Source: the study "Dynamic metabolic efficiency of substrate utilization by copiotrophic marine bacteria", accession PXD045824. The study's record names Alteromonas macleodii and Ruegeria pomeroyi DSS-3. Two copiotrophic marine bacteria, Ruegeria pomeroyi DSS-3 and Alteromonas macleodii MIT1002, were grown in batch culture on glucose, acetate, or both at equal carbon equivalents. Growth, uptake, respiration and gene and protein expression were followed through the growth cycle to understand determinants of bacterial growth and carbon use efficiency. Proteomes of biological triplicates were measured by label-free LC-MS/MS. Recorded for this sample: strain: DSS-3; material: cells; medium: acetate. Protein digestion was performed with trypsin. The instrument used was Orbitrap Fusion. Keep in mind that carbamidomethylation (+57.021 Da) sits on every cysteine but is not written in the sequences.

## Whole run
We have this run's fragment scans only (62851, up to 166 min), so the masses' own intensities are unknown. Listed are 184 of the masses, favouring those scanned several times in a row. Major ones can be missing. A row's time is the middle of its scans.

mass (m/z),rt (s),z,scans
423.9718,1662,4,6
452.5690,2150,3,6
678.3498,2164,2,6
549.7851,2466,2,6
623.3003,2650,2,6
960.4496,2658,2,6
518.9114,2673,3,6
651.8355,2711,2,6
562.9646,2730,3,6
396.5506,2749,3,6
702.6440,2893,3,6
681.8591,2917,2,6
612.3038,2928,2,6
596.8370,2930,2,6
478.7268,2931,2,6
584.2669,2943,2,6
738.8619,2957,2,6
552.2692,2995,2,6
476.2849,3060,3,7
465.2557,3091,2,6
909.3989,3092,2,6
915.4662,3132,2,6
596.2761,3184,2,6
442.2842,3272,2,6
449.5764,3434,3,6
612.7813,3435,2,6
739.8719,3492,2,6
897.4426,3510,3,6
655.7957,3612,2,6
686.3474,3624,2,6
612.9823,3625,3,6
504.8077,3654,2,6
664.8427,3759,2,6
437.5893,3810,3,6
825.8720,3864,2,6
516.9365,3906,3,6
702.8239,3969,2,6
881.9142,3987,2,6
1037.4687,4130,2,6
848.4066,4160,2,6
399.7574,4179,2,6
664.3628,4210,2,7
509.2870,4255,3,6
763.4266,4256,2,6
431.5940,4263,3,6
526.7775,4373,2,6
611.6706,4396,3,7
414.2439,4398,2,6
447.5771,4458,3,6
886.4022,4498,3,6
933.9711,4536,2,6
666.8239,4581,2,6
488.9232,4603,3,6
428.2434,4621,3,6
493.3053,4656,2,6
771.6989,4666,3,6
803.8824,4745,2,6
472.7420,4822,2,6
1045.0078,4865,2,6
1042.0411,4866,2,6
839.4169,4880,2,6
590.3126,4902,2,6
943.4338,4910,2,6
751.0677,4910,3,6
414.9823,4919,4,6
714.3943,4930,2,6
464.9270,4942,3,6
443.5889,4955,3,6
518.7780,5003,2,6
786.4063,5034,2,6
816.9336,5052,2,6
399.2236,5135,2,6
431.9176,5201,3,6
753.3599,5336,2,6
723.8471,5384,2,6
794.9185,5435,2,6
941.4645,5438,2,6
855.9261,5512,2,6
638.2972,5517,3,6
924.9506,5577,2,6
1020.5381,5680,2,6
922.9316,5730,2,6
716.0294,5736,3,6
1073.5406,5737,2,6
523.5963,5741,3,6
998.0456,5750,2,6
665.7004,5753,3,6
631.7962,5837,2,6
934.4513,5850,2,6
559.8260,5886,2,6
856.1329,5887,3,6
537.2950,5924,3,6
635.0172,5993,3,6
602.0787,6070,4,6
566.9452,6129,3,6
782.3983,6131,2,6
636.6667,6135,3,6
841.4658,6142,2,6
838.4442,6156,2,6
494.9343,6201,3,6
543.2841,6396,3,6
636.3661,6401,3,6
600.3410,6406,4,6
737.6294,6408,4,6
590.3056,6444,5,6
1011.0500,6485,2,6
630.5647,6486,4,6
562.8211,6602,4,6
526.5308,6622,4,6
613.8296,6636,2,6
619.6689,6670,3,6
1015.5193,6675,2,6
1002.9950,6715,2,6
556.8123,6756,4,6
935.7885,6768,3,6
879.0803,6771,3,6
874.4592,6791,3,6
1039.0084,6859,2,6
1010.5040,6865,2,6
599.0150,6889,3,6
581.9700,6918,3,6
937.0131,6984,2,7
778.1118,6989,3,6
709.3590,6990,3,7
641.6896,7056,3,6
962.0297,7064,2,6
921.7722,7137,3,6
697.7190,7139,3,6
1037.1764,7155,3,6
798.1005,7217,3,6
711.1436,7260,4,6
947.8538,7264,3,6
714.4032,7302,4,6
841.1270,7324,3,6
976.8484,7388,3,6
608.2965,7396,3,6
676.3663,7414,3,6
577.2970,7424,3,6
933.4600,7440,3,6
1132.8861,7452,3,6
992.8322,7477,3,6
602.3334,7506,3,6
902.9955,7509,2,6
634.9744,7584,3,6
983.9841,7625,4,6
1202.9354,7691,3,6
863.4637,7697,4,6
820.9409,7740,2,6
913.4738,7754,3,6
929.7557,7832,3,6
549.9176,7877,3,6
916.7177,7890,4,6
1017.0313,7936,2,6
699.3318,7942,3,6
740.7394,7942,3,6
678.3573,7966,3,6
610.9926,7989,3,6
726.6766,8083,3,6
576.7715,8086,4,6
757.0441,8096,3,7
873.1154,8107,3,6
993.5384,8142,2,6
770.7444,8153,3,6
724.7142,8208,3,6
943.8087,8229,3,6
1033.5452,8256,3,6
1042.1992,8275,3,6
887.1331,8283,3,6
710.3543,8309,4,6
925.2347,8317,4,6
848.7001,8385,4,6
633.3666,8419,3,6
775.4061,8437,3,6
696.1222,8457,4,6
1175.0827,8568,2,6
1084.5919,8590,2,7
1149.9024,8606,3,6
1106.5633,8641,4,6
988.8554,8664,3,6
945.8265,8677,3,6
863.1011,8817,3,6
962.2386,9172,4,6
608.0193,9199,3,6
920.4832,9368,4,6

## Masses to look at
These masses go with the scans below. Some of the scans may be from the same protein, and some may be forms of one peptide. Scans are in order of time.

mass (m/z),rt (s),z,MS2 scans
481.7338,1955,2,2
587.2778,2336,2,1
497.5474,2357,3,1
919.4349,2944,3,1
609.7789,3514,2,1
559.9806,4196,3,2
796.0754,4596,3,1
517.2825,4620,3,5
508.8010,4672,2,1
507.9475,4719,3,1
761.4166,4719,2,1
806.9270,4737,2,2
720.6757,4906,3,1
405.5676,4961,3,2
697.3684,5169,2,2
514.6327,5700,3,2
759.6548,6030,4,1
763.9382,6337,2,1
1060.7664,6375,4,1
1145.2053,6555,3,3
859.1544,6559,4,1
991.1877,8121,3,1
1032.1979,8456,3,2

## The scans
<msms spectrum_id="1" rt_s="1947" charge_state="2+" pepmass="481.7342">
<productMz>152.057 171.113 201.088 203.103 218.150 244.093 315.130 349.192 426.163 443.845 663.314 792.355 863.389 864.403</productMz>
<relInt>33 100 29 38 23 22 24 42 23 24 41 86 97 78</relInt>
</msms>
Fragment annotation: y2 +AK = 218.150; y3 +M = 349.192; y6 +NEA = 663.314; y7 +E = 792.355; y8 +A = 863.389; b2 +VA = 171.113; internal-AE = 201.088; internal-EN = 244.093; internal-AEN = 315.130
Top hit: VAENEAMAK (prob. 0.99)

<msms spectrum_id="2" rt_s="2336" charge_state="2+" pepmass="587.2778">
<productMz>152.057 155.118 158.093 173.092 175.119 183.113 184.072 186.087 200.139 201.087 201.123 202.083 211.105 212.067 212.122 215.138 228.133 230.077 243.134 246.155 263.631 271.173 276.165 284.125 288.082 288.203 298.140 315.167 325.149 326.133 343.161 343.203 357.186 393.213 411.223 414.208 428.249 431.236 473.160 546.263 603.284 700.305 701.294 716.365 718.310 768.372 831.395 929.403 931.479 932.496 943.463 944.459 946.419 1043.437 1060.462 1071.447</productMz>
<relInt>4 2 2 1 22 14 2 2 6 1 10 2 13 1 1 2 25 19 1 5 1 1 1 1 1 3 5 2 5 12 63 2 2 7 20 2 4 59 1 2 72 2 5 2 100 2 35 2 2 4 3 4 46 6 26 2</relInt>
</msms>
Fragment annotation: y1 +R = 175.119; y2 +A = 246.155; y4 +GQ = 431.236; y5 +D = 546.263; y6 +G = 603.284; y7 +D = 718.310; y8 +I = 831.395; y9 +D = 946.419; y10 +N = 1060.462; b2 +IN = 228.133; b3 +D = 343.161; y1-NH3 = 158.093; y3-NH3 = 357.186; y4-NH3 = 414.208; y7-H2O = 700.305; y9-NH3 = 929.403; y10-NH3 = 1043.437; b2-NH3 = 211.105; b3-H2O = 325.149; b3-NH3 = 326.133; a2 = 200.139; a3 = 315.167; internal-GQ = 186.087; internal-ND-CO = 202.083; internal-ND = 230.077; internal-DGD = 288.082
Top hit: INDIDGDGQAR (prob. 0.99)

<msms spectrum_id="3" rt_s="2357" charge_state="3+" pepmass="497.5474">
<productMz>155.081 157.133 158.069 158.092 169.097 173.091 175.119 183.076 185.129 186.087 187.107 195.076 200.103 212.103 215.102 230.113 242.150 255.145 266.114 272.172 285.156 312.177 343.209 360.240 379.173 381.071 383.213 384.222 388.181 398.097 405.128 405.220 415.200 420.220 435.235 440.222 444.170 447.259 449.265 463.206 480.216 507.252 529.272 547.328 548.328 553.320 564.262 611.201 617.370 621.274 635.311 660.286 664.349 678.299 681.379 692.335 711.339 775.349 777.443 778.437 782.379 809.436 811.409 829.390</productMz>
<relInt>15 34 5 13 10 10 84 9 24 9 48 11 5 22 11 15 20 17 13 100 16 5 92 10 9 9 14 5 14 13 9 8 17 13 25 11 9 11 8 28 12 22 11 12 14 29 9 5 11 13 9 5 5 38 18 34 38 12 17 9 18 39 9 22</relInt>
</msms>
Fragment annotation: y1 +R = 175.119; y3 +PY = 435.235; y5 +AE = 635.311; y6 +G = 692.335; y7 +H = 829.390; y7 2+ = 415.200; y1-NH3 = 158.092
Top hit: MDDTAQHGAEPYR (prob. 0.85); else none of these (prob. 0.15)
Further peaks fit a co-eluting peptide: ALGAQGIAHR [z=2] - b2 = 185.129; b3 = 242.150; y2 = 312.177; y3 = 383.213; y5 = 553.320; y6 = 681.379; y8 = 809.436

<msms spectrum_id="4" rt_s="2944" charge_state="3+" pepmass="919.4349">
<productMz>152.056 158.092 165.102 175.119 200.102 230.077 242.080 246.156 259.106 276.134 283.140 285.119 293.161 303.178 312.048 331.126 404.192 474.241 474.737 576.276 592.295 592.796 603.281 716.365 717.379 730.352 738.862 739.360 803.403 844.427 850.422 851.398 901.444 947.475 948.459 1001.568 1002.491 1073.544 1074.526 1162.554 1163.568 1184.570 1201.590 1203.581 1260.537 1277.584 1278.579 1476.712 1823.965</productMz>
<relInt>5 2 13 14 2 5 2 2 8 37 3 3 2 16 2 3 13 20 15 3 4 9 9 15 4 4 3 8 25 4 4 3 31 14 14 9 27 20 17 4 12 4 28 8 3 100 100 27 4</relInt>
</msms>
Fragment annotation: none
Top hit: unknown

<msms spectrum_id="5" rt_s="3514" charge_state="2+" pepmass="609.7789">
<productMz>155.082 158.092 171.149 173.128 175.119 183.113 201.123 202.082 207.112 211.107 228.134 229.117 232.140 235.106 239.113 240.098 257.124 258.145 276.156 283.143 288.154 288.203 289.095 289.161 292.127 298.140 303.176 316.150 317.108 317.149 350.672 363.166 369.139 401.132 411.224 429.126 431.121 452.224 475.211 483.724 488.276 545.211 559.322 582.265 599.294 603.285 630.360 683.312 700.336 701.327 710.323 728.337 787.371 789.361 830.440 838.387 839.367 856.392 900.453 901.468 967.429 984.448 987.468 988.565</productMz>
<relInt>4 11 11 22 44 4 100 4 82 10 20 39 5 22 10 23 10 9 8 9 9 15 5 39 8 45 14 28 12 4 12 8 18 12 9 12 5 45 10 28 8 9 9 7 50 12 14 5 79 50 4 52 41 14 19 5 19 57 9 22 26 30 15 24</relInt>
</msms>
Fragment annotation: y1 +R = 175.119; y2 +G = 232.140; y3 +G = 289.161; y4 +Y = 452.224; y5 +F = 599.294; y6 +E = 728.337; y7 +Q = 856.392; y8 +Q = 984.448; b2 +AY = 235.106; b3 +Q = 363.166; y1-NH3 = 158.092; y5-NH3 = 582.265; y6-H2O = 710.323; y7-H2O = 838.387; y7-NH3 = 839.367; y8-NH3 = 967.429; y8-H2O 2+ = 483.724; a2 = 207.112
Top hit: AYQQEFYGGR (prob. 0.99)
Further peaks fit a co-eluting peptide: DLSLSPGNEQR [z=2] - b2 = 229.117; y2 = 303.176; b3 = 316.150; y5 = 603.285; y6 = 700.336; y7 = 787.371; y8 = 900.453

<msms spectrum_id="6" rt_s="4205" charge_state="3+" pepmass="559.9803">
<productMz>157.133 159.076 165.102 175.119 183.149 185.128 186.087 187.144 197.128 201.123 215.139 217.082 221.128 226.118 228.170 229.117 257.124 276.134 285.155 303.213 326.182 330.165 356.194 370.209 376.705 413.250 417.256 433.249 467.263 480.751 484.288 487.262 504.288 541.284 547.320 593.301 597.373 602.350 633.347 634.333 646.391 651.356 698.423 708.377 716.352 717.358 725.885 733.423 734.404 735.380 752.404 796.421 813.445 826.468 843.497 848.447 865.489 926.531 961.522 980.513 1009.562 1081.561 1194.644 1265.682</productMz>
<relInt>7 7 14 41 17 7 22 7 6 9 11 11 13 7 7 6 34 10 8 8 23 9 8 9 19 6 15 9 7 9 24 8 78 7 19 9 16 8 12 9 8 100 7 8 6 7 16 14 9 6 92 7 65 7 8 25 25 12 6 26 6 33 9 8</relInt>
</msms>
Fragment annotation: y1 +R = 175.119; y2 +K = 303.213; y3 +N = 417.256; y4 +S = 504.288; y5 +F = 651.356; y5 2+ = 326.182; y6 +T = 752.404; y6 2+ = 376.705; y7 +L = 865.489; y7 2+ = 433.249; y8 +D = 980.513; y9 +T = 1081.561; y9 2+ = 541.284; y10 +L = 1194.644; y11 +A = 1265.682; y11 2+ = 633.347; y13 2+ +GQ = 725.885; b2 +KV = 228.170; b4 +GQ = 413.250; b5 +A = 484.288; b6 +L = 597.373; b7 +T = 698.423; b8 +D = 813.445; b9 +L = 926.531; y4-NH3 = 487.262; y5-NH3 = 634.333; y6-NH3 = 735.380; b5-NH3 = 467.263; b8-NH3 = 796.421; b10-H2O = 1009.562; internal-AL-CO = 157.133; internal-AL = 185.128; internal-GQ = 186.087; internal-LT-CO = 187.144; internal-LT-H2O = 197.128; internal-DL-CO = 201.123; internal-LT = 215.139; internal-TD = 217.082; internal-DL = 229.117; internal-GQA = 257.124; internal-VGQ = 285.155; internal-LTD = 330.165; internal-VGQA = 356.194; internal-GQAL = 370.209
Top hit: KVGQALTDLTFSNKR (prob. 0.99)

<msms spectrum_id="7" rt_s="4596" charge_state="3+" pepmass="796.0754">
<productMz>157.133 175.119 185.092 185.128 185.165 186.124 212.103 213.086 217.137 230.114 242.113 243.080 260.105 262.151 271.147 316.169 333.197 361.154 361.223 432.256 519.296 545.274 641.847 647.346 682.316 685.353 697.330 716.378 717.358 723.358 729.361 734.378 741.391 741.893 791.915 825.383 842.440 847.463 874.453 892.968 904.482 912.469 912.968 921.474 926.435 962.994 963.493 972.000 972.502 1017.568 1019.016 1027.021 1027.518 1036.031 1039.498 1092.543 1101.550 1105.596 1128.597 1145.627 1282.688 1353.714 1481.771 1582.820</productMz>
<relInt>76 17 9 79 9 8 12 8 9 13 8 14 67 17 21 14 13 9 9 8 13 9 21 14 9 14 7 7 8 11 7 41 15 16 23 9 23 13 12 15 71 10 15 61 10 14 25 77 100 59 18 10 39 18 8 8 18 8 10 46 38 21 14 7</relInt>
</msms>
Fragment annotation: y1 +R = 175.119; y2 +S = 262.151; y3 +V = 361.223; y4 +A = 432.256; y6 +QS = 647.346; y7 +S = 734.378; y8 +L = 847.463; y9 +G = 904.482; y10 +L = 1017.568; y11 +Q = 1145.627; y12 +H = 1282.688; y12 2+ = 641.847; y13 +A = 1353.714; y15 +GA = 1481.771; y15 2+ = 741.391; y16 +T = 1582.820; y16 2+ = 791.915; y17 2+ +T = 842.440; y18 2+ +T = 892.968; y19 2+ +G = 921.474; y20 2+ +T = 972.000; y21 2+ +Q = 1036.031; y22 2+ +M = 1101.550; b2 +AL = 185.128; b3 +M = 316.169; b5 +QT = 545.274; y7-NH3 = 717.358; y11-NH3 = 1128.597; y19-H2O 2+ = 912.469; y19-NH3 2+ = 912.968; y20-H2O 2+ = 962.994; y20-NH3 2+ = 963.493; y21-H2O 2+ = 1027.021; y21-NH3 2+ = 1027.518; y22-H2O 2+ = 1092.543; a2 = 157.133; internal-QT-H2O = 212.103; internal-QT = 230.114; internal-MQ = 260.105; internal-MQT = 361.154; y15 2+ isotope = 741.893; y20 2+ isotope = 972.502
Top hit: ALMQTGTTTGAAHQLGLSQSAVSR (prob. 0.99)

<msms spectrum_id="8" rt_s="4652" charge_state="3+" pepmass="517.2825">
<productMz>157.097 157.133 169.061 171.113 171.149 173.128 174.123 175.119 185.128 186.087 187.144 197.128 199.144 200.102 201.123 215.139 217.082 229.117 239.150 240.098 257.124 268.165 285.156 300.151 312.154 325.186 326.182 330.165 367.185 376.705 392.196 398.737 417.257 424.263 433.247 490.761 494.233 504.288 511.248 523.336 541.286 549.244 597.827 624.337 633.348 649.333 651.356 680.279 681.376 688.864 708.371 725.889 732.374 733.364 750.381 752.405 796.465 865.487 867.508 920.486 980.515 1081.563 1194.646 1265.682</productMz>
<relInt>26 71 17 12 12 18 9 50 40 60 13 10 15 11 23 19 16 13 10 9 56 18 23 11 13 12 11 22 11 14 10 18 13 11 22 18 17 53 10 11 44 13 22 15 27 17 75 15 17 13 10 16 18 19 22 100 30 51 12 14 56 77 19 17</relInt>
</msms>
Compared with scan 6, this peptide measures about 128.09 Da lighter. Recurring here: scan 6's y7 2+, y8, y9, y9 2+, y10, y11, y11 2+ and y13 2+. Shifted by that mass: that scan's b4 to 285.156 (b3 here).
Fragment annotation: y1 +R = 175.119; y3 +NK = 417.257; y4 +S = 504.288; y5 +F = 651.356; y5 2+ = 326.182; y6 +T = 752.405; y6 2+ = 376.705; y7 +L = 865.487; y7 2+ = 433.247; y8 +D = 980.515; y8 2+ = 490.761; y9 +T = 1081.563; y9 2+ = 541.286; y10 +L = 1194.646; y10 2+ = 597.827; y11 +A = 1265.682; y11 2+ = 633.348; y13 2+ +GQ = 725.889; b2 +VG = 157.097; b3 +Q = 285.156; y11-H2O 2+ = 624.337; y12-NH3 2+ = 688.864; internal-AL-CO = 157.133; internal-AL = 185.128; internal-GQ = 186.087; internal-LT-CO = 187.144; internal-LT-H2O = 197.128; internal-QA = 200.102; internal-DL-CO = 201.123; internal-LT = 215.139; internal-TD = 217.082; internal-DL = 229.117; internal-GQA = 257.124; internal-LTD-H2O = 312.154; internal-LTD = 330.165
Top hit: VGQALTDLTFSNKR (prob. 0.99)

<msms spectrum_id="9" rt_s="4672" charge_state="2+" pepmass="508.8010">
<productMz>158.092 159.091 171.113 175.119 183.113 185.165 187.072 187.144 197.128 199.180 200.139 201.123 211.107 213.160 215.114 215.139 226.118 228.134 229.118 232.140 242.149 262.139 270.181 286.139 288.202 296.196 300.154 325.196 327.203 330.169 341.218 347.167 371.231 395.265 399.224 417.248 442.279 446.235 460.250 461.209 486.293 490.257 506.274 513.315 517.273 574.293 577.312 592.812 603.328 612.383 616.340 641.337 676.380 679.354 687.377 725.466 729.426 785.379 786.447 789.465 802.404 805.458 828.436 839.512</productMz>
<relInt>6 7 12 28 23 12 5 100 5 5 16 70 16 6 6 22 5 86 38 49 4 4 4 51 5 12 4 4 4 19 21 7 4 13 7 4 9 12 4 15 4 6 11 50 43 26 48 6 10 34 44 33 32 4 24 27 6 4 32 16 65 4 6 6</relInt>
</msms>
Fragment annotation: y1 +R = 175.119; y2 +I = 288.202; y4 +AM[Oxidation] = 506.274; y5 +A = 577.312; y6 +V = 676.380; y7 +L = 789.465; b2 +LN = 228.134; b3 +L = 341.218; y1-NH3 = 158.092; y4-CH4SO = 442.279; y5-CH4SO = 513.315; y6-CH4SO = 612.383; y7-CH4SO = 725.466; y8-CH4SO = 839.512; b2-NH3 = 211.107; a2 = 200.139; internal-VAA = 242.149; internal-NLV = 327.203
Top hit: LNLVAAM[Oxidation]IR (prob. 0.99)
Further peaks fit a co-eluting peptide: DLGLVAVDRG [z=2] - b2 = 229.118; y2 = 232.140; b3 = 286.139; y3 = 347.167; b4 = 399.224; y4 = 446.235; y5 = 517.273; y6 = 616.340; y7 = 729.426; y8 = 786.447

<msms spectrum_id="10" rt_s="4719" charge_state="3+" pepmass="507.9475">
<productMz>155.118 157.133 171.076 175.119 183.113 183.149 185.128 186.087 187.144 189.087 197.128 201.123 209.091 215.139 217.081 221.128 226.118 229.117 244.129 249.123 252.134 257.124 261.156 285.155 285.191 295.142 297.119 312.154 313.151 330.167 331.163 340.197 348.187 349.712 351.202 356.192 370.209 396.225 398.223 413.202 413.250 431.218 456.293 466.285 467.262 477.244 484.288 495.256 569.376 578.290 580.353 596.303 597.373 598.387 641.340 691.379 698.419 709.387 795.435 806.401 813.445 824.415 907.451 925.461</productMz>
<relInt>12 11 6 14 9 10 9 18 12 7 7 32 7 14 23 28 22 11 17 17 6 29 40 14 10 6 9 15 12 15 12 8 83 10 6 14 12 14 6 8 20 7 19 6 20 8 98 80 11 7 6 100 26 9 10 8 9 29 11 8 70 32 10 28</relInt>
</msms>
Compared with scan 6, this peptide measures about 156.10 Da lighter. Recurring here: that scan's b4, b5, b6, b7 and b8. Shifted by that mass: scan 6's y3 to 261.156 (y2 here), y4 to 348.187 (y3 here), y5 to 495.256 (y4 here), y6 to 596.303 (y5 here), y7 to 709.387 (y6 here).
Fragment annotation: y2 +NK = 261.156; y3 +S = 348.187; y4 +F = 495.256; y5 +T = 596.303; y6 +L = 709.387; y7 +D = 824.415; y8 +T = 925.461; b3 +KVG = 285.191; b4 +Q = 413.250; b5 +A = 484.288; b6 +L = 597.373; b7 +T = 698.419; b7 2+ = 349.712; b8 +D = 813.445; y2-NH3 = 244.129; y3-NH3 = 331.163; y4-H2O = 477.244; y5-H2O = 578.290; y6-H2O = 691.379; y7-H2O = 806.401; y8-H2O = 907.451; b4-NH3 = 396.225; b5-NH3 = 467.262; b8-H2O = 795.435; b8-H2O 2+ = 398.223; a5 = 456.293; a6 = 569.376; internal-AL-CO = 157.133; internal-AL = 185.128; internal-GQ = 186.087; internal-LT-CO = 187.144; internal-TD-CO = 189.087; internal-LT-H2O = 197.128; internal-DL-CO = 201.123; internal-LT = 215.139; internal-TD = 217.081; internal-TF-CO = 221.128; internal-DL = 229.117; internal-TF = 249.123; internal-GQA = 257.124; internal-VGQ = 285.155; internal-LTD-H2O = 312.154; internal-LTD = 330.167; internal-VGQA = 356.192; internal-GQAL = 370.209
Top hit: KVGQALTDLTFSNK (prob. 0.99)

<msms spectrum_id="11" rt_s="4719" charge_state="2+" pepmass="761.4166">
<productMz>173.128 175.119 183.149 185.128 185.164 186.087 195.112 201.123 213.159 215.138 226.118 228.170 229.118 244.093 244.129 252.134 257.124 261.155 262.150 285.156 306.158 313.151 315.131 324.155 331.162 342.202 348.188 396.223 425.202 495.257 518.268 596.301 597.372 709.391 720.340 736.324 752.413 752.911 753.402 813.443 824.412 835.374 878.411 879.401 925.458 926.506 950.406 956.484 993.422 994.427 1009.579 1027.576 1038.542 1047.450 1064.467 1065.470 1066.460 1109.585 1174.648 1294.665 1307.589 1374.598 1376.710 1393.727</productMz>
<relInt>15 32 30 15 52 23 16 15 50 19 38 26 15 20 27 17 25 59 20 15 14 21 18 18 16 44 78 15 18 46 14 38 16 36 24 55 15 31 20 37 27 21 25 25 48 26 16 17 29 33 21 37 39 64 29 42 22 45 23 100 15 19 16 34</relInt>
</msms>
The same neutral mass as scan 10, at another charge and at about the same time. The peaks in common include scan 10's b8, y2, y3, y4, y5, y6, y7 and y8.
Fragment annotation: y2 +NK = 261.155; y3 +S = 348.188; y4 +F = 495.257; y5 +T = 596.301; y6 +L = 709.391; y7 +D = 824.412; y8 +T = 925.458; y9 +L = 1038.542; y10 +A = 1109.585; y12 +GQ = 1294.665; y13 +V = 1393.727; b2 +KV = 228.170; b6 = 597.372; b8 +TD = 813.443; b10 +LT = 1027.576; b11 +F = 1174.648; y2-NH3 = 244.129; y3-NH3 = 331.162; y13-NH3 = 1376.710; b4-NH3 = 396.223; b10-H2O = 1009.579; parent-H2O 2+ = 752.413; parent-NH3 2+ = 752.911; internal-AL = 185.128; internal-GQ = 186.087; internal-LT = 215.138; internal-DL = 229.118; internal-GQA = 257.124; internal-VGQ = 285.156
Top hit: KVGQALTDLTFSNK (prob. 0.99)
Further peaks fit a co-eluting peptide: TVQDAPSLPPETPDDMASNAAR [z=3] - y1 = 175.119; b2 = 201.123; y5 = 518.268; y7 = 720.340; y8 = 835.374; y10 = 1047.450; y13 = 1374.598

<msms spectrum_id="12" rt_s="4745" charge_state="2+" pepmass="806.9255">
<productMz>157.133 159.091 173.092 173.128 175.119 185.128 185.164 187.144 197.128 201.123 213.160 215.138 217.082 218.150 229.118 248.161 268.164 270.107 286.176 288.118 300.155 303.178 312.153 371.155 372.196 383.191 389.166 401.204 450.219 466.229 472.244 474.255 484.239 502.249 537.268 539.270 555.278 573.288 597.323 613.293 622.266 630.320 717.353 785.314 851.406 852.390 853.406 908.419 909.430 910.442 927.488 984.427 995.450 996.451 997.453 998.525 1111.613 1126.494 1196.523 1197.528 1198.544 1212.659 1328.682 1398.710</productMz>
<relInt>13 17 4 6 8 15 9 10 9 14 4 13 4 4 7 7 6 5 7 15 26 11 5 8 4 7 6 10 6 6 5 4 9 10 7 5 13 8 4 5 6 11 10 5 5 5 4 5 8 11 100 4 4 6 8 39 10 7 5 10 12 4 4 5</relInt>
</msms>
Fragment annotation: y1 +R = 175.119; y2 +Q = 303.178; y5 +PTE = 630.320; y6 +S = 717.353; y8 +PL = 927.488; y9 +A = 998.525; y10 +L = 1111.613; y11 +T = 1212.659; y13 +AD = 1398.710; b2 +IT = 215.138; b3 +A = 286.176; b4 +D = 401.204; b5 +T = 502.249; y5-NH3 = 613.293; b2-H2O = 197.128; b3-H2O = 268.164; b4-H2O = 383.191; b5-H2O = 484.239; b6-H2O = 597.323; a2 = 187.144; a5 = 474.255; internal-LA-CO = 157.133; internal-TA = 173.092; internal-LS-CO = 173.128; internal-LA = 185.128; internal-LS = 201.123; internal-DT = 217.082; internal-TAD-H2O = 270.107; internal-TAD = 288.118; internal-TADT = 389.166
Top hit: ITADTLAPLSPTEQR (prob. 0.90)

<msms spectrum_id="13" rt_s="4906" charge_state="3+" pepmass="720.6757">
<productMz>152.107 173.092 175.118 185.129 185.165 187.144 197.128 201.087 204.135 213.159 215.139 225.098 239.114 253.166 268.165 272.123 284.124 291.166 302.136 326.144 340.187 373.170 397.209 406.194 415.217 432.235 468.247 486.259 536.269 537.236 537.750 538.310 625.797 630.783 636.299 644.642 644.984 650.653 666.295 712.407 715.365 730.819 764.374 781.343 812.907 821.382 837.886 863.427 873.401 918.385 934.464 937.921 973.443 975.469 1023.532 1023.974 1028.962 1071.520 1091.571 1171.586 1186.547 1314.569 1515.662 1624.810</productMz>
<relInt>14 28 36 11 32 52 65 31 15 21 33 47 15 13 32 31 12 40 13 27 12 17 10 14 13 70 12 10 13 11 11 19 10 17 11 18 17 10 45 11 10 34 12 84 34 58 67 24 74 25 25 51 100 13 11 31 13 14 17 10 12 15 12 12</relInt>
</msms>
Fragment annotation: y1 +R = 175.118; y3 +AW = 432.235; y7 = 918.385; y8 2+ +R = 537.750; y10 2+ +GE = 630.783; y11 2+ +A = 666.295; y12 2+ +E = 730.819; y13 2+ +T = 781.343; y14 2+ +L = 837.886; y15 2+ +A = 873.401; y16 2+ +E = 937.921; y17 2+ +A = 973.443; y18 2+ +T = 1023.974; b2 +LT = 215.139; b4 +AE = 415.217; b5 +A = 486.259; y11-NH3 = 1314.569; b2-H2O = 197.128; b3-H2O = 268.165; b4-H2O = 397.209; b5-H2O = 468.247; a2 = 187.144; internal-TA = 173.092; internal-AL = 185.129; internal-AE = 201.087; internal-AEA = 272.123; internal-TAE-H2O = 284.124; internal-TAE = 302.136; internal-TAEA = 373.170
Top hit: LTAEALTEAGERPNCDAWR (prob. 0.99)
Further peaks fit a co-eluting peptide: IVSHTPIEVDHLGQVMDSGK [z=3] - y2 = 204.135; b2 = 213.159; y3 = 291.166; y4 = 406.194; y5 = 537.236; y6 = 636.299; y8 = 821.382; y9 = 934.464; y10 = 1071.520; b10 = 1091.571; y11 = 1186.547

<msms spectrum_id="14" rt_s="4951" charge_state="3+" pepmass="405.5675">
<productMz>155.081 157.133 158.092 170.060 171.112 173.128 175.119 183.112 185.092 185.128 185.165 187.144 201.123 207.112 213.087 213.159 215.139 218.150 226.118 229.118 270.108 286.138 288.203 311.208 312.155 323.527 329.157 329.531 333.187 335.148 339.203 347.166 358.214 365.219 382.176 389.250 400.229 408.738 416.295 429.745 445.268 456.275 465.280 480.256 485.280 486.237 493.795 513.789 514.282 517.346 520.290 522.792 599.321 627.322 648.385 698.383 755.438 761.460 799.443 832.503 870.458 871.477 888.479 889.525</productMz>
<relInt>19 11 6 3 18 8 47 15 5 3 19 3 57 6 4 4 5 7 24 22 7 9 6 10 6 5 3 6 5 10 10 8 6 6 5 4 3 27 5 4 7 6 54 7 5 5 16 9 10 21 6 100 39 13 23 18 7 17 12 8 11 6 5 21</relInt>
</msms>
Fragment annotation: y3 +LRK = 416.295; y4 +T = 517.346; y5 +M = 648.385; y6 +L = 761.460; y7 +A = 832.503; y8 +G = 889.525; y8 2+ = 445.268; y9 2+ +P = 493.795; y9 3+ = 329.531; b2 +ID = 229.118; y9-NH3 2+ = 485.280; a2 = 201.123; internal-PGA = 226.118; internal-DPG = 270.108; internal-PGAL = 339.203
Top hit: IDPGALMTLRK (prob. 0.98)

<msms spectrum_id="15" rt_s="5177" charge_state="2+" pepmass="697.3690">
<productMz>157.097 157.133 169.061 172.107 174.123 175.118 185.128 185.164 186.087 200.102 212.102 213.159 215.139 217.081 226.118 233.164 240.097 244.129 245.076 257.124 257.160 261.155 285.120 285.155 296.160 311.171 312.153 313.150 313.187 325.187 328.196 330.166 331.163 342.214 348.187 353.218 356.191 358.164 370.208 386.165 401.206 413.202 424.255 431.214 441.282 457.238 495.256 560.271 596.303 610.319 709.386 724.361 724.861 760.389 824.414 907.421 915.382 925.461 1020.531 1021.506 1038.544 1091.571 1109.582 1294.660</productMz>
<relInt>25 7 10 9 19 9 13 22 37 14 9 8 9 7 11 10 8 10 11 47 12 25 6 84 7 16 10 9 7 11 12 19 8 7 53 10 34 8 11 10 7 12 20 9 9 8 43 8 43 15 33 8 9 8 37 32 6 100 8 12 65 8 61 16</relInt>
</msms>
Relative to scan 11, this peptide measures about 128.10 Da lighter. The peaks in common include scan 11's y4, y5, y6, y7, y8, y9, y10 and y12.
Fragment annotation: y2 +NK = 261.155; y3 +S = 348.187; y4 +F = 495.256; y5 +T = 596.303; y6 +L = 709.386; y7 +D = 824.414; y8 +T = 925.461; y9 +L = 1038.544; y10 +A = 1109.582; y12 +GQ = 1294.660; b2 +VG = 157.097; b3 +Q = 285.155; b4 +A = 356.191; y2-NH3 = 244.129; y3-NH3 = 331.163; y9-H2O = 1020.531; y10-H2O = 1091.571; y11-H2O 2+ = 610.319; a3 = 257.160; a4 = 328.196; internal-AL-CO = 157.133; internal-QA-CO = 172.107; internal-AL = 185.128; internal-GQ = 186.087; internal-QA = 200.102; internal-LT = 215.139; internal-TD = 217.081; internal-GQA = 257.124; internal-LTD-H2O = 312.153; internal-QAL = 313.187; internal-LTD = 330.166; internal-GQAL = 370.208; internal-ALTD = 401.206; internal-TDLT = 431.214
Top hit: VGQALTDLTFSNK (prob. 0.99)

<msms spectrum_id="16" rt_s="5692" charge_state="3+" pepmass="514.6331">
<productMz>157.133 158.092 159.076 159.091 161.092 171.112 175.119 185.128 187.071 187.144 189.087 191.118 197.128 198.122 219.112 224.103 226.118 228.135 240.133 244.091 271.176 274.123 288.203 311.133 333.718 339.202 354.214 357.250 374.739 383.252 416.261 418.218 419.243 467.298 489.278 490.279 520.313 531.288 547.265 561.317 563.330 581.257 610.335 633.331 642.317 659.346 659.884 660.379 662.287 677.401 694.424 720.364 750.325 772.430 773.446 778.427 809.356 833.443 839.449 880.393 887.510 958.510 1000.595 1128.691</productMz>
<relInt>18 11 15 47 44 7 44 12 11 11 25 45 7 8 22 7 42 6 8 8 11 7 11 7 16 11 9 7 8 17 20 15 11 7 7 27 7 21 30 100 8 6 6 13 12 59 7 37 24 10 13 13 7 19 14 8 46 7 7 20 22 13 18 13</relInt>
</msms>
Fragment annotation: y1 +R = 175.119; y2 +I = 288.203; y3 +M = 419.243; y4 +A = 490.279; y5 +A = 561.317; y6 +V = 660.379; y8 +NL = 887.510; y9 +L = 1000.595; y10 +K = 1128.691; y12 2+ +PQ = 677.401; b2 +TS = 189.087; y1-NH3 = 158.092; y2-NH3 = 271.176; a2 = 161.092; internal-AAM = 274.123; internal-PQK = 354.214; internal-PQKL = 467.298; internal-PQKLNL = 694.424
Top hit: TSPQKLNLVAAMIR (prob. 0.99)
Further peaks fit a co-eluting peptide: FAFDEGWR [z=2] - b2 = 219.112; y3 = 418.218; y4 = 547.265; y5 = 662.287; y6 = 809.356; y7 = 880.393

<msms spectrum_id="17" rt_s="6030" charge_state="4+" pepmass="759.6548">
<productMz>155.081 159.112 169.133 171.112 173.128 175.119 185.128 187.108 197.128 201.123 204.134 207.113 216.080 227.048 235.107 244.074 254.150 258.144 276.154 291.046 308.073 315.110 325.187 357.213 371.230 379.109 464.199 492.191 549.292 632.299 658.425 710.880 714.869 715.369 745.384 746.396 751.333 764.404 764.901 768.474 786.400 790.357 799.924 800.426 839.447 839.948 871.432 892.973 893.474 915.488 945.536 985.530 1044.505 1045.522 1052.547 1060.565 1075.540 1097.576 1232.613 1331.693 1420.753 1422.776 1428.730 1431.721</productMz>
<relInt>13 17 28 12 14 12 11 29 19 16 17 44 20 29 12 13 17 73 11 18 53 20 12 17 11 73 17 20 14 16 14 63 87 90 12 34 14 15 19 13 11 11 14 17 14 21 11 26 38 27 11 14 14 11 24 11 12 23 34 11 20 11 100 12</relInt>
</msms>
Fragment annotation: none
Top hit: no reliable match
Seems to contain ions of: CM[Oxidation]AISVAVPVGDDTADRLIEK [z=3] - y2 = 276.154; b2 = 308.073; b3 = 379.109; b4 = 492.191; y5 = 658.425; y8 = 945.536; y9 = 1060.565; y11 = 1232.613; y13 = 1428.730

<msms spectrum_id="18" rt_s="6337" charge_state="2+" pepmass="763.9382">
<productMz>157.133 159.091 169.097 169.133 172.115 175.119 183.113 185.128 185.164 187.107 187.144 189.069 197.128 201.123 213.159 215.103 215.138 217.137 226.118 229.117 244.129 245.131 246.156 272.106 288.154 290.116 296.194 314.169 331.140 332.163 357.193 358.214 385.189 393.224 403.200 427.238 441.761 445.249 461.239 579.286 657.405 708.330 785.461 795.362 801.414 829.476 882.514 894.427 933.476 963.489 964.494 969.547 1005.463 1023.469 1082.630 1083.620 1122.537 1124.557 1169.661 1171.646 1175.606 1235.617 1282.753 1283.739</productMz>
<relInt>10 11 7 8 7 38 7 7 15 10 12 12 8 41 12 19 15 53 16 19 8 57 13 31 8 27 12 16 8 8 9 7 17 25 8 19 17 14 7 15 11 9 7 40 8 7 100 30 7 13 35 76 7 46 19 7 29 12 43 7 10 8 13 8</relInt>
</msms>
Fragment annotation: y1 +R = 175.119; y2 +A = 246.156; y7 = 657.405; y8 +Q = 785.461; y9 +P = 882.514; y9 2+ = 441.761; y10 +S = 969.547; y11 +L = 1082.630; y12 +S = 1169.661; y13 +I = 1282.753; b2 +ML = 245.131; b3 +I = 358.214; b4 +S = 445.249; b4-H2O = 427.238; a2 = 217.137; internal-AL-CO = 157.133; internal-IS-H2O = 183.113; internal-AL = 185.128; internal-LV-CO = 185.164; internal-IS = 201.123; internal-LV = 213.159; internal-PQ = 226.118; internal-SLS = 288.154
Top hit: MLISLSPQGAALVAR (prob. 0.99)

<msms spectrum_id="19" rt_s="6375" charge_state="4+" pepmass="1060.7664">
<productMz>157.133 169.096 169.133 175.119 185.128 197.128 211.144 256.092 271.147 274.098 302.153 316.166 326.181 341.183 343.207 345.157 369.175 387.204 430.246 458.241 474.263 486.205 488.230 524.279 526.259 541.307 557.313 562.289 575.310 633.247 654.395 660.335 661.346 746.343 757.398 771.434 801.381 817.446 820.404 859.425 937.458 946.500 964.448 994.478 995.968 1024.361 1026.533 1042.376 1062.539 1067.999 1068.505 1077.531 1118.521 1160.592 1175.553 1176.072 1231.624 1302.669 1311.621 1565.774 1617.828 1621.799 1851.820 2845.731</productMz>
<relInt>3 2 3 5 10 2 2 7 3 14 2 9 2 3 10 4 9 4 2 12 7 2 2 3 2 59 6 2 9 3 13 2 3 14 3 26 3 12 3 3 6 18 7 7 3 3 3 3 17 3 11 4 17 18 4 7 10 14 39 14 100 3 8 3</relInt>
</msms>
Fragment annotation: none
Top hit: no confident match

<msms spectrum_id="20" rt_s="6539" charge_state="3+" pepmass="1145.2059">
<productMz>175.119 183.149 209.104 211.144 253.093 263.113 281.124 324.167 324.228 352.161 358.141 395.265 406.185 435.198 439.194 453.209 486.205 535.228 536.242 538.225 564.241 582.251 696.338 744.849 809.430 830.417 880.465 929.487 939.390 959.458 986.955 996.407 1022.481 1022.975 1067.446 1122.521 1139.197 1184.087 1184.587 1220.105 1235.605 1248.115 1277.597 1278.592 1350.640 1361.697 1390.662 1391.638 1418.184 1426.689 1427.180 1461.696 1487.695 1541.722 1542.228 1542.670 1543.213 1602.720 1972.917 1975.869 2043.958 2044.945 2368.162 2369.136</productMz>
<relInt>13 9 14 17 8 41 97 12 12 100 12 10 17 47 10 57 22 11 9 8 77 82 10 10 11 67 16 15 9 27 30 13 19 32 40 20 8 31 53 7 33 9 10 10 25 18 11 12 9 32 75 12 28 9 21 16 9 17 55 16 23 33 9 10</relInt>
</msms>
Fragment annotation: y1 +R = 175.119; y3 +AC = 406.185; y4 +E = 535.228; y7 +PVV = 830.417; y8 +E = 959.458; y9 +Y = 1122.521; y10 +L = 1235.605; y11 +D = 1350.640; y12 +H = 1487.695; y13 +D = 1602.720; y17 = 1972.917; y17 2+ = 986.955; y18 +A = 2043.958; y18 2+ = 1022.481; y21 2+ +PLI = 1184.087; y23 2+ +GA = 1248.115; y26 2+ +PME = 1426.689; y28 2+ +TE = 1541.722; b2 +[Acetyl]-TH = 281.124; b3 +A = 352.161; b4 +T = 453.209; b5 +E = 582.251; b8 +PME = 939.390; b9 +G = 996.407; b10 +A = 1067.446; b13 +PLI = 1390.662; b14 +A = 1461.696; y26-NH3 2+ = 1418.184; b2-H2O = 263.113; b4-H2O = 435.198; b5-H2O = 564.241; b26-H2O 2+ = 1391.638; a3 = 324.167; parent-H2O 3+ = 1139.197; internal-PL-CO = 183.149; internal-HA = 209.104; internal-PL = 211.144; internal-DH = 253.093; internal-PLI = 324.228; internal-EPM = 358.141; internal-APLI = 395.265; internal-HATE = 439.194; internal-PMEGA = 486.205; y18 2+ isotope = 1022.975; y21 2+ isotope = 1184.587; y26 2+ isotope = 1427.180; y28 2+ isotope = 1542.228; y18 isotope = 2044.945
Top hit: [Acetyl]-THATEPMEGAPLIAPSSVDHDLYEPVVEACR (prob. 0.99)

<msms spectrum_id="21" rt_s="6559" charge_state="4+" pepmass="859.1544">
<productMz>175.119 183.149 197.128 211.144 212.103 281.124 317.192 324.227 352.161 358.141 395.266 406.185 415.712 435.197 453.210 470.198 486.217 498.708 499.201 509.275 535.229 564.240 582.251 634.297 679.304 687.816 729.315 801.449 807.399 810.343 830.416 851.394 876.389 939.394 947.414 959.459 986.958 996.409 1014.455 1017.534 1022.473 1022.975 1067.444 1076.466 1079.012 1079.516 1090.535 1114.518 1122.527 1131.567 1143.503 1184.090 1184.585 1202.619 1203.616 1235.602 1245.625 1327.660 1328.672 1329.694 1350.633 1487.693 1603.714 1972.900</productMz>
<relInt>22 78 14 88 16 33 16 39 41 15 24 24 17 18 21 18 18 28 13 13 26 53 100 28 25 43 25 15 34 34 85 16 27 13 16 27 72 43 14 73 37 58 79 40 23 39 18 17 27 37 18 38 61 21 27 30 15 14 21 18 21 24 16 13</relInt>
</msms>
Same neutral mass as scan 20, in a different charge state and at about the same time. Recurring here: that scan's y9, y10, y11, y12, y17, y17 2+, y18 2+ and y21 2+.
Fragment annotation: y1 +R = 175.119; y3 +AC = 406.185; y4 +E = 535.229; y5 +V = 634.297; y7 +PV = 830.416; y7 2+ = 415.712; y8 +E = 959.459; y9 +Y = 1122.527; y10 +L = 1235.602; y11 +D = 1350.633; y12 +H = 1487.693; y14 2+ +VD = 851.394; y17 +PSS = 1972.900; y17 2+ = 986.958; y18 2+ +A = 1022.473; y19 2+ +I = 1079.012; y21 2+ +PL = 1184.090; b2 +[Acetyl]-TH = 281.124; b3 +A = 352.161; b4 +T = 453.210; b5 +E = 582.251; b6 +P = 679.304; b7 +M = 810.343; b8 +E = 939.394; b8 2+ = 470.198; b9 +G = 996.409; b9 2+ = 498.708; b10 +A = 1067.444; b4-H2O = 435.197; b5-H2O = 564.240; internal-PL-CO = 183.149; internal-PV = 197.128; internal-PL = 211.144; internal-PLI = 324.227; internal-EPM = 358.141; internal-APLI = 395.266; internal-PSSVD = 486.217; y18 2+ isotope = 1022.975; y19 2+ isotope = 1079.516; y21 2+ isotope = 1184.585
Top hit: [Acetyl]-THATEPMEGAPLIAPSSVDHDLYEPVVEACR (prob. 0.99)

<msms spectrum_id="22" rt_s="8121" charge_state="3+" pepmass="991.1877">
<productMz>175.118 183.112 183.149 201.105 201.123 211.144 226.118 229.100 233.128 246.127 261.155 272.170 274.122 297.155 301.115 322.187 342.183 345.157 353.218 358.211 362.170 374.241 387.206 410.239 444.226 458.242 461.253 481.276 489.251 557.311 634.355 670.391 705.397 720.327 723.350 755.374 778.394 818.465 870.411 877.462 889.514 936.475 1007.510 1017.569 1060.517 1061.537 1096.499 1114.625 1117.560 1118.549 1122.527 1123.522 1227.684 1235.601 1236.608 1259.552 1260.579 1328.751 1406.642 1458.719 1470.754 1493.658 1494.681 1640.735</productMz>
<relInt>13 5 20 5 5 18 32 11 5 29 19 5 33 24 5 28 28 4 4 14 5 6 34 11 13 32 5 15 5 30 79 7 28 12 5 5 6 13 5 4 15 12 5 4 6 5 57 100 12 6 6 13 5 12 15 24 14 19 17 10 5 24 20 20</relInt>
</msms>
Fragment annotation: none
Top hit: no peptide assigned
Seems to contain ions of: CLIAVLENGQNADGSVTLPQALAPYLGGK [z=3] - y3 = 261.155; b2 = 274.122; y4 = 374.241; b3 = 387.206; b4 = 458.242; b5 = 557.311; y6 = 634.355; y7 = 705.397; y9 = 889.514; y10 = 1017.569; y11 = 1114.625; y13 = 1328.751

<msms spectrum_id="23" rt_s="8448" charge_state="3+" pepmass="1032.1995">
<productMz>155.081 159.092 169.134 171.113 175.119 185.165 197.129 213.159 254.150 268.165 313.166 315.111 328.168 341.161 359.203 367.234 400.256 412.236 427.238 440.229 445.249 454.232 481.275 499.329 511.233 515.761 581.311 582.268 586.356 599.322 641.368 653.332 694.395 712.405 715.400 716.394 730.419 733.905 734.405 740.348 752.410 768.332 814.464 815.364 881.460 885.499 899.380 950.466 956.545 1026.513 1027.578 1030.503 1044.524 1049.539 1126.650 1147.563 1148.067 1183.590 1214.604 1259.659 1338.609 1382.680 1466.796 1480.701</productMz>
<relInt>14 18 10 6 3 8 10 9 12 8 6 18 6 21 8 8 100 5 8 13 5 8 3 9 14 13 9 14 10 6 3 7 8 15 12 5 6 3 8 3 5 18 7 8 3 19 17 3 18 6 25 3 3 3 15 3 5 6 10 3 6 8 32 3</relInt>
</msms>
Fragment annotation: y4 = 400.256; y5 +V = 499.329; y6 +S = 586.356; y7 +E = 715.400; y8 +V = 814.464; y9 +A = 885.499; y10 +A = 956.545; y11 +A = 1027.578; y12 +V = 1126.650; y15 +PGW = 1466.796; y15 2+ = 733.905; b2 +VI = 213.159; b4 +MT = 445.249; b7 +LTA = 730.419; b10 +PGC = 1044.524; b4-H2O = 427.238; b6-H2O = 641.368; b7-H2O = 712.405; a2 = 185.165; parent-NH3 3+ = 1026.513; internal-PG = 155.081; internal-PV-CO = 169.134; internal-VA = 171.113; internal-PV = 197.129; internal-VPG = 254.150; internal-PVA = 268.165; internal-PGC = 315.111; internal-PGW = 341.161; internal-PGWV = 440.229; internal-PVAGE = 454.232; internal-PGCPV = 511.233; internal-PGCPVA = 582.268; imm. W = 159.092
Top hit: VIMTLTAPGCPVAGEMPGWVAAAVESVPGVK (prob. 0.90)

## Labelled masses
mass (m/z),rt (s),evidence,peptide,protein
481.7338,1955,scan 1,VAENEAMAK,rplV
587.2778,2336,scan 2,INDIDGDGQAR,Type I secretion target repeat protein (Q5LSY8)
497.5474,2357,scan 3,MDDTAQHGAEPYR,"Transcriptional regulator, MarR family (Q5LV81)"
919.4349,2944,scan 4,unassigned,-
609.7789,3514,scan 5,AYQQEFYGGR,Sulfoacetaldehyde acetyltransferase (Q5LKS2)
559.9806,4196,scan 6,KVGQALTDLTFSNKR,rplV
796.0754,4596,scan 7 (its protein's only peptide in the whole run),ALMQTGTTTGAAHQLGLSQSAVSR,"Transcriptional regulator, LysR family (Q5LT73) (rests on one peptide)"
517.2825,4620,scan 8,VGQALTDLTFSNKR,rplV
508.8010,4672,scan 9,LNLVAAM[Oxidation]IR,rplV
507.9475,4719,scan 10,KVGQALTDLTFSNK,rplV
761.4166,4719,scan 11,KVGQALTDLTFSNK,rplV
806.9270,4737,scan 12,ITADTLAPLSPTEQR,"Transcriptional regulator, MarR family (Q5LV81)"
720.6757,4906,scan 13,LTAEALTEAGERPNCDAWR,Sulfoacetaldehyde acetyltransferase (Q5LKS2)
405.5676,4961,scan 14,IDPGALMTLRK,Sulfoacetaldehyde acetyltransferase (Q5LKS2)
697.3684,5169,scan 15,VGQALTDLTFSNK,rplV
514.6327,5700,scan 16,TSPQKLNLVAAMIR,rplV
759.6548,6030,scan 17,unassigned,-
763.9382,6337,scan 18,MLISLSPQGAALVAR,"Transcriptional regulator, MarR family (Q5LV81)"
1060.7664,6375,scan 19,unassigned,-
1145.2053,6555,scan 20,[Acetyl]-THATEPMEGAPLIAPSSVDHDLYEPVVEACR,MIP18 family-like domain-containing protein (Q5LQ77)
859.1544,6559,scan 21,[Acetyl]-THATEPMEGAPLIAPSSVDHDLYEPVVEACR,MIP18 family-like domain-containing protein (Q5LQ77)
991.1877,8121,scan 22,unassigned,-
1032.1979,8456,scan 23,VIMTLTAPGCPVAGEMPGWVAAAVESVPGVK,MIP18 family-like domain-containing protein (Q5LQ77)

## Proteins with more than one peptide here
- Scans 1, 6, 8, 9, 10, 11, 15 and 16: 7 peptides of Large ribosomal subunit protein uL22 (rplV, Q5LW57). These scans cover residues 10-18, 24-37 and 40-54 of its 126 residues.
- Scans 3, 12 and 18: 3 peptides of Transcriptional regulator, MarR family (SPO0821, Q5LV81). These scans cover residues 1-13, 99-113 and 121-135 of its 145 residues.
- Scans 5, 13 and 14: 3 peptides of Sulfoacetaldehyde acetyltransferase (SPOA0309, Q5LKS2). These scans cover residues 323-341, 477-486 and 537-547 of its 559 residues.
- Scans 20, 21 and 23: 2 peptides of MIP18 family-like domain-containing protein (SPO2619, Q5LQ77). These scans cover residues 2-32 and 62-92 of its 120 residues.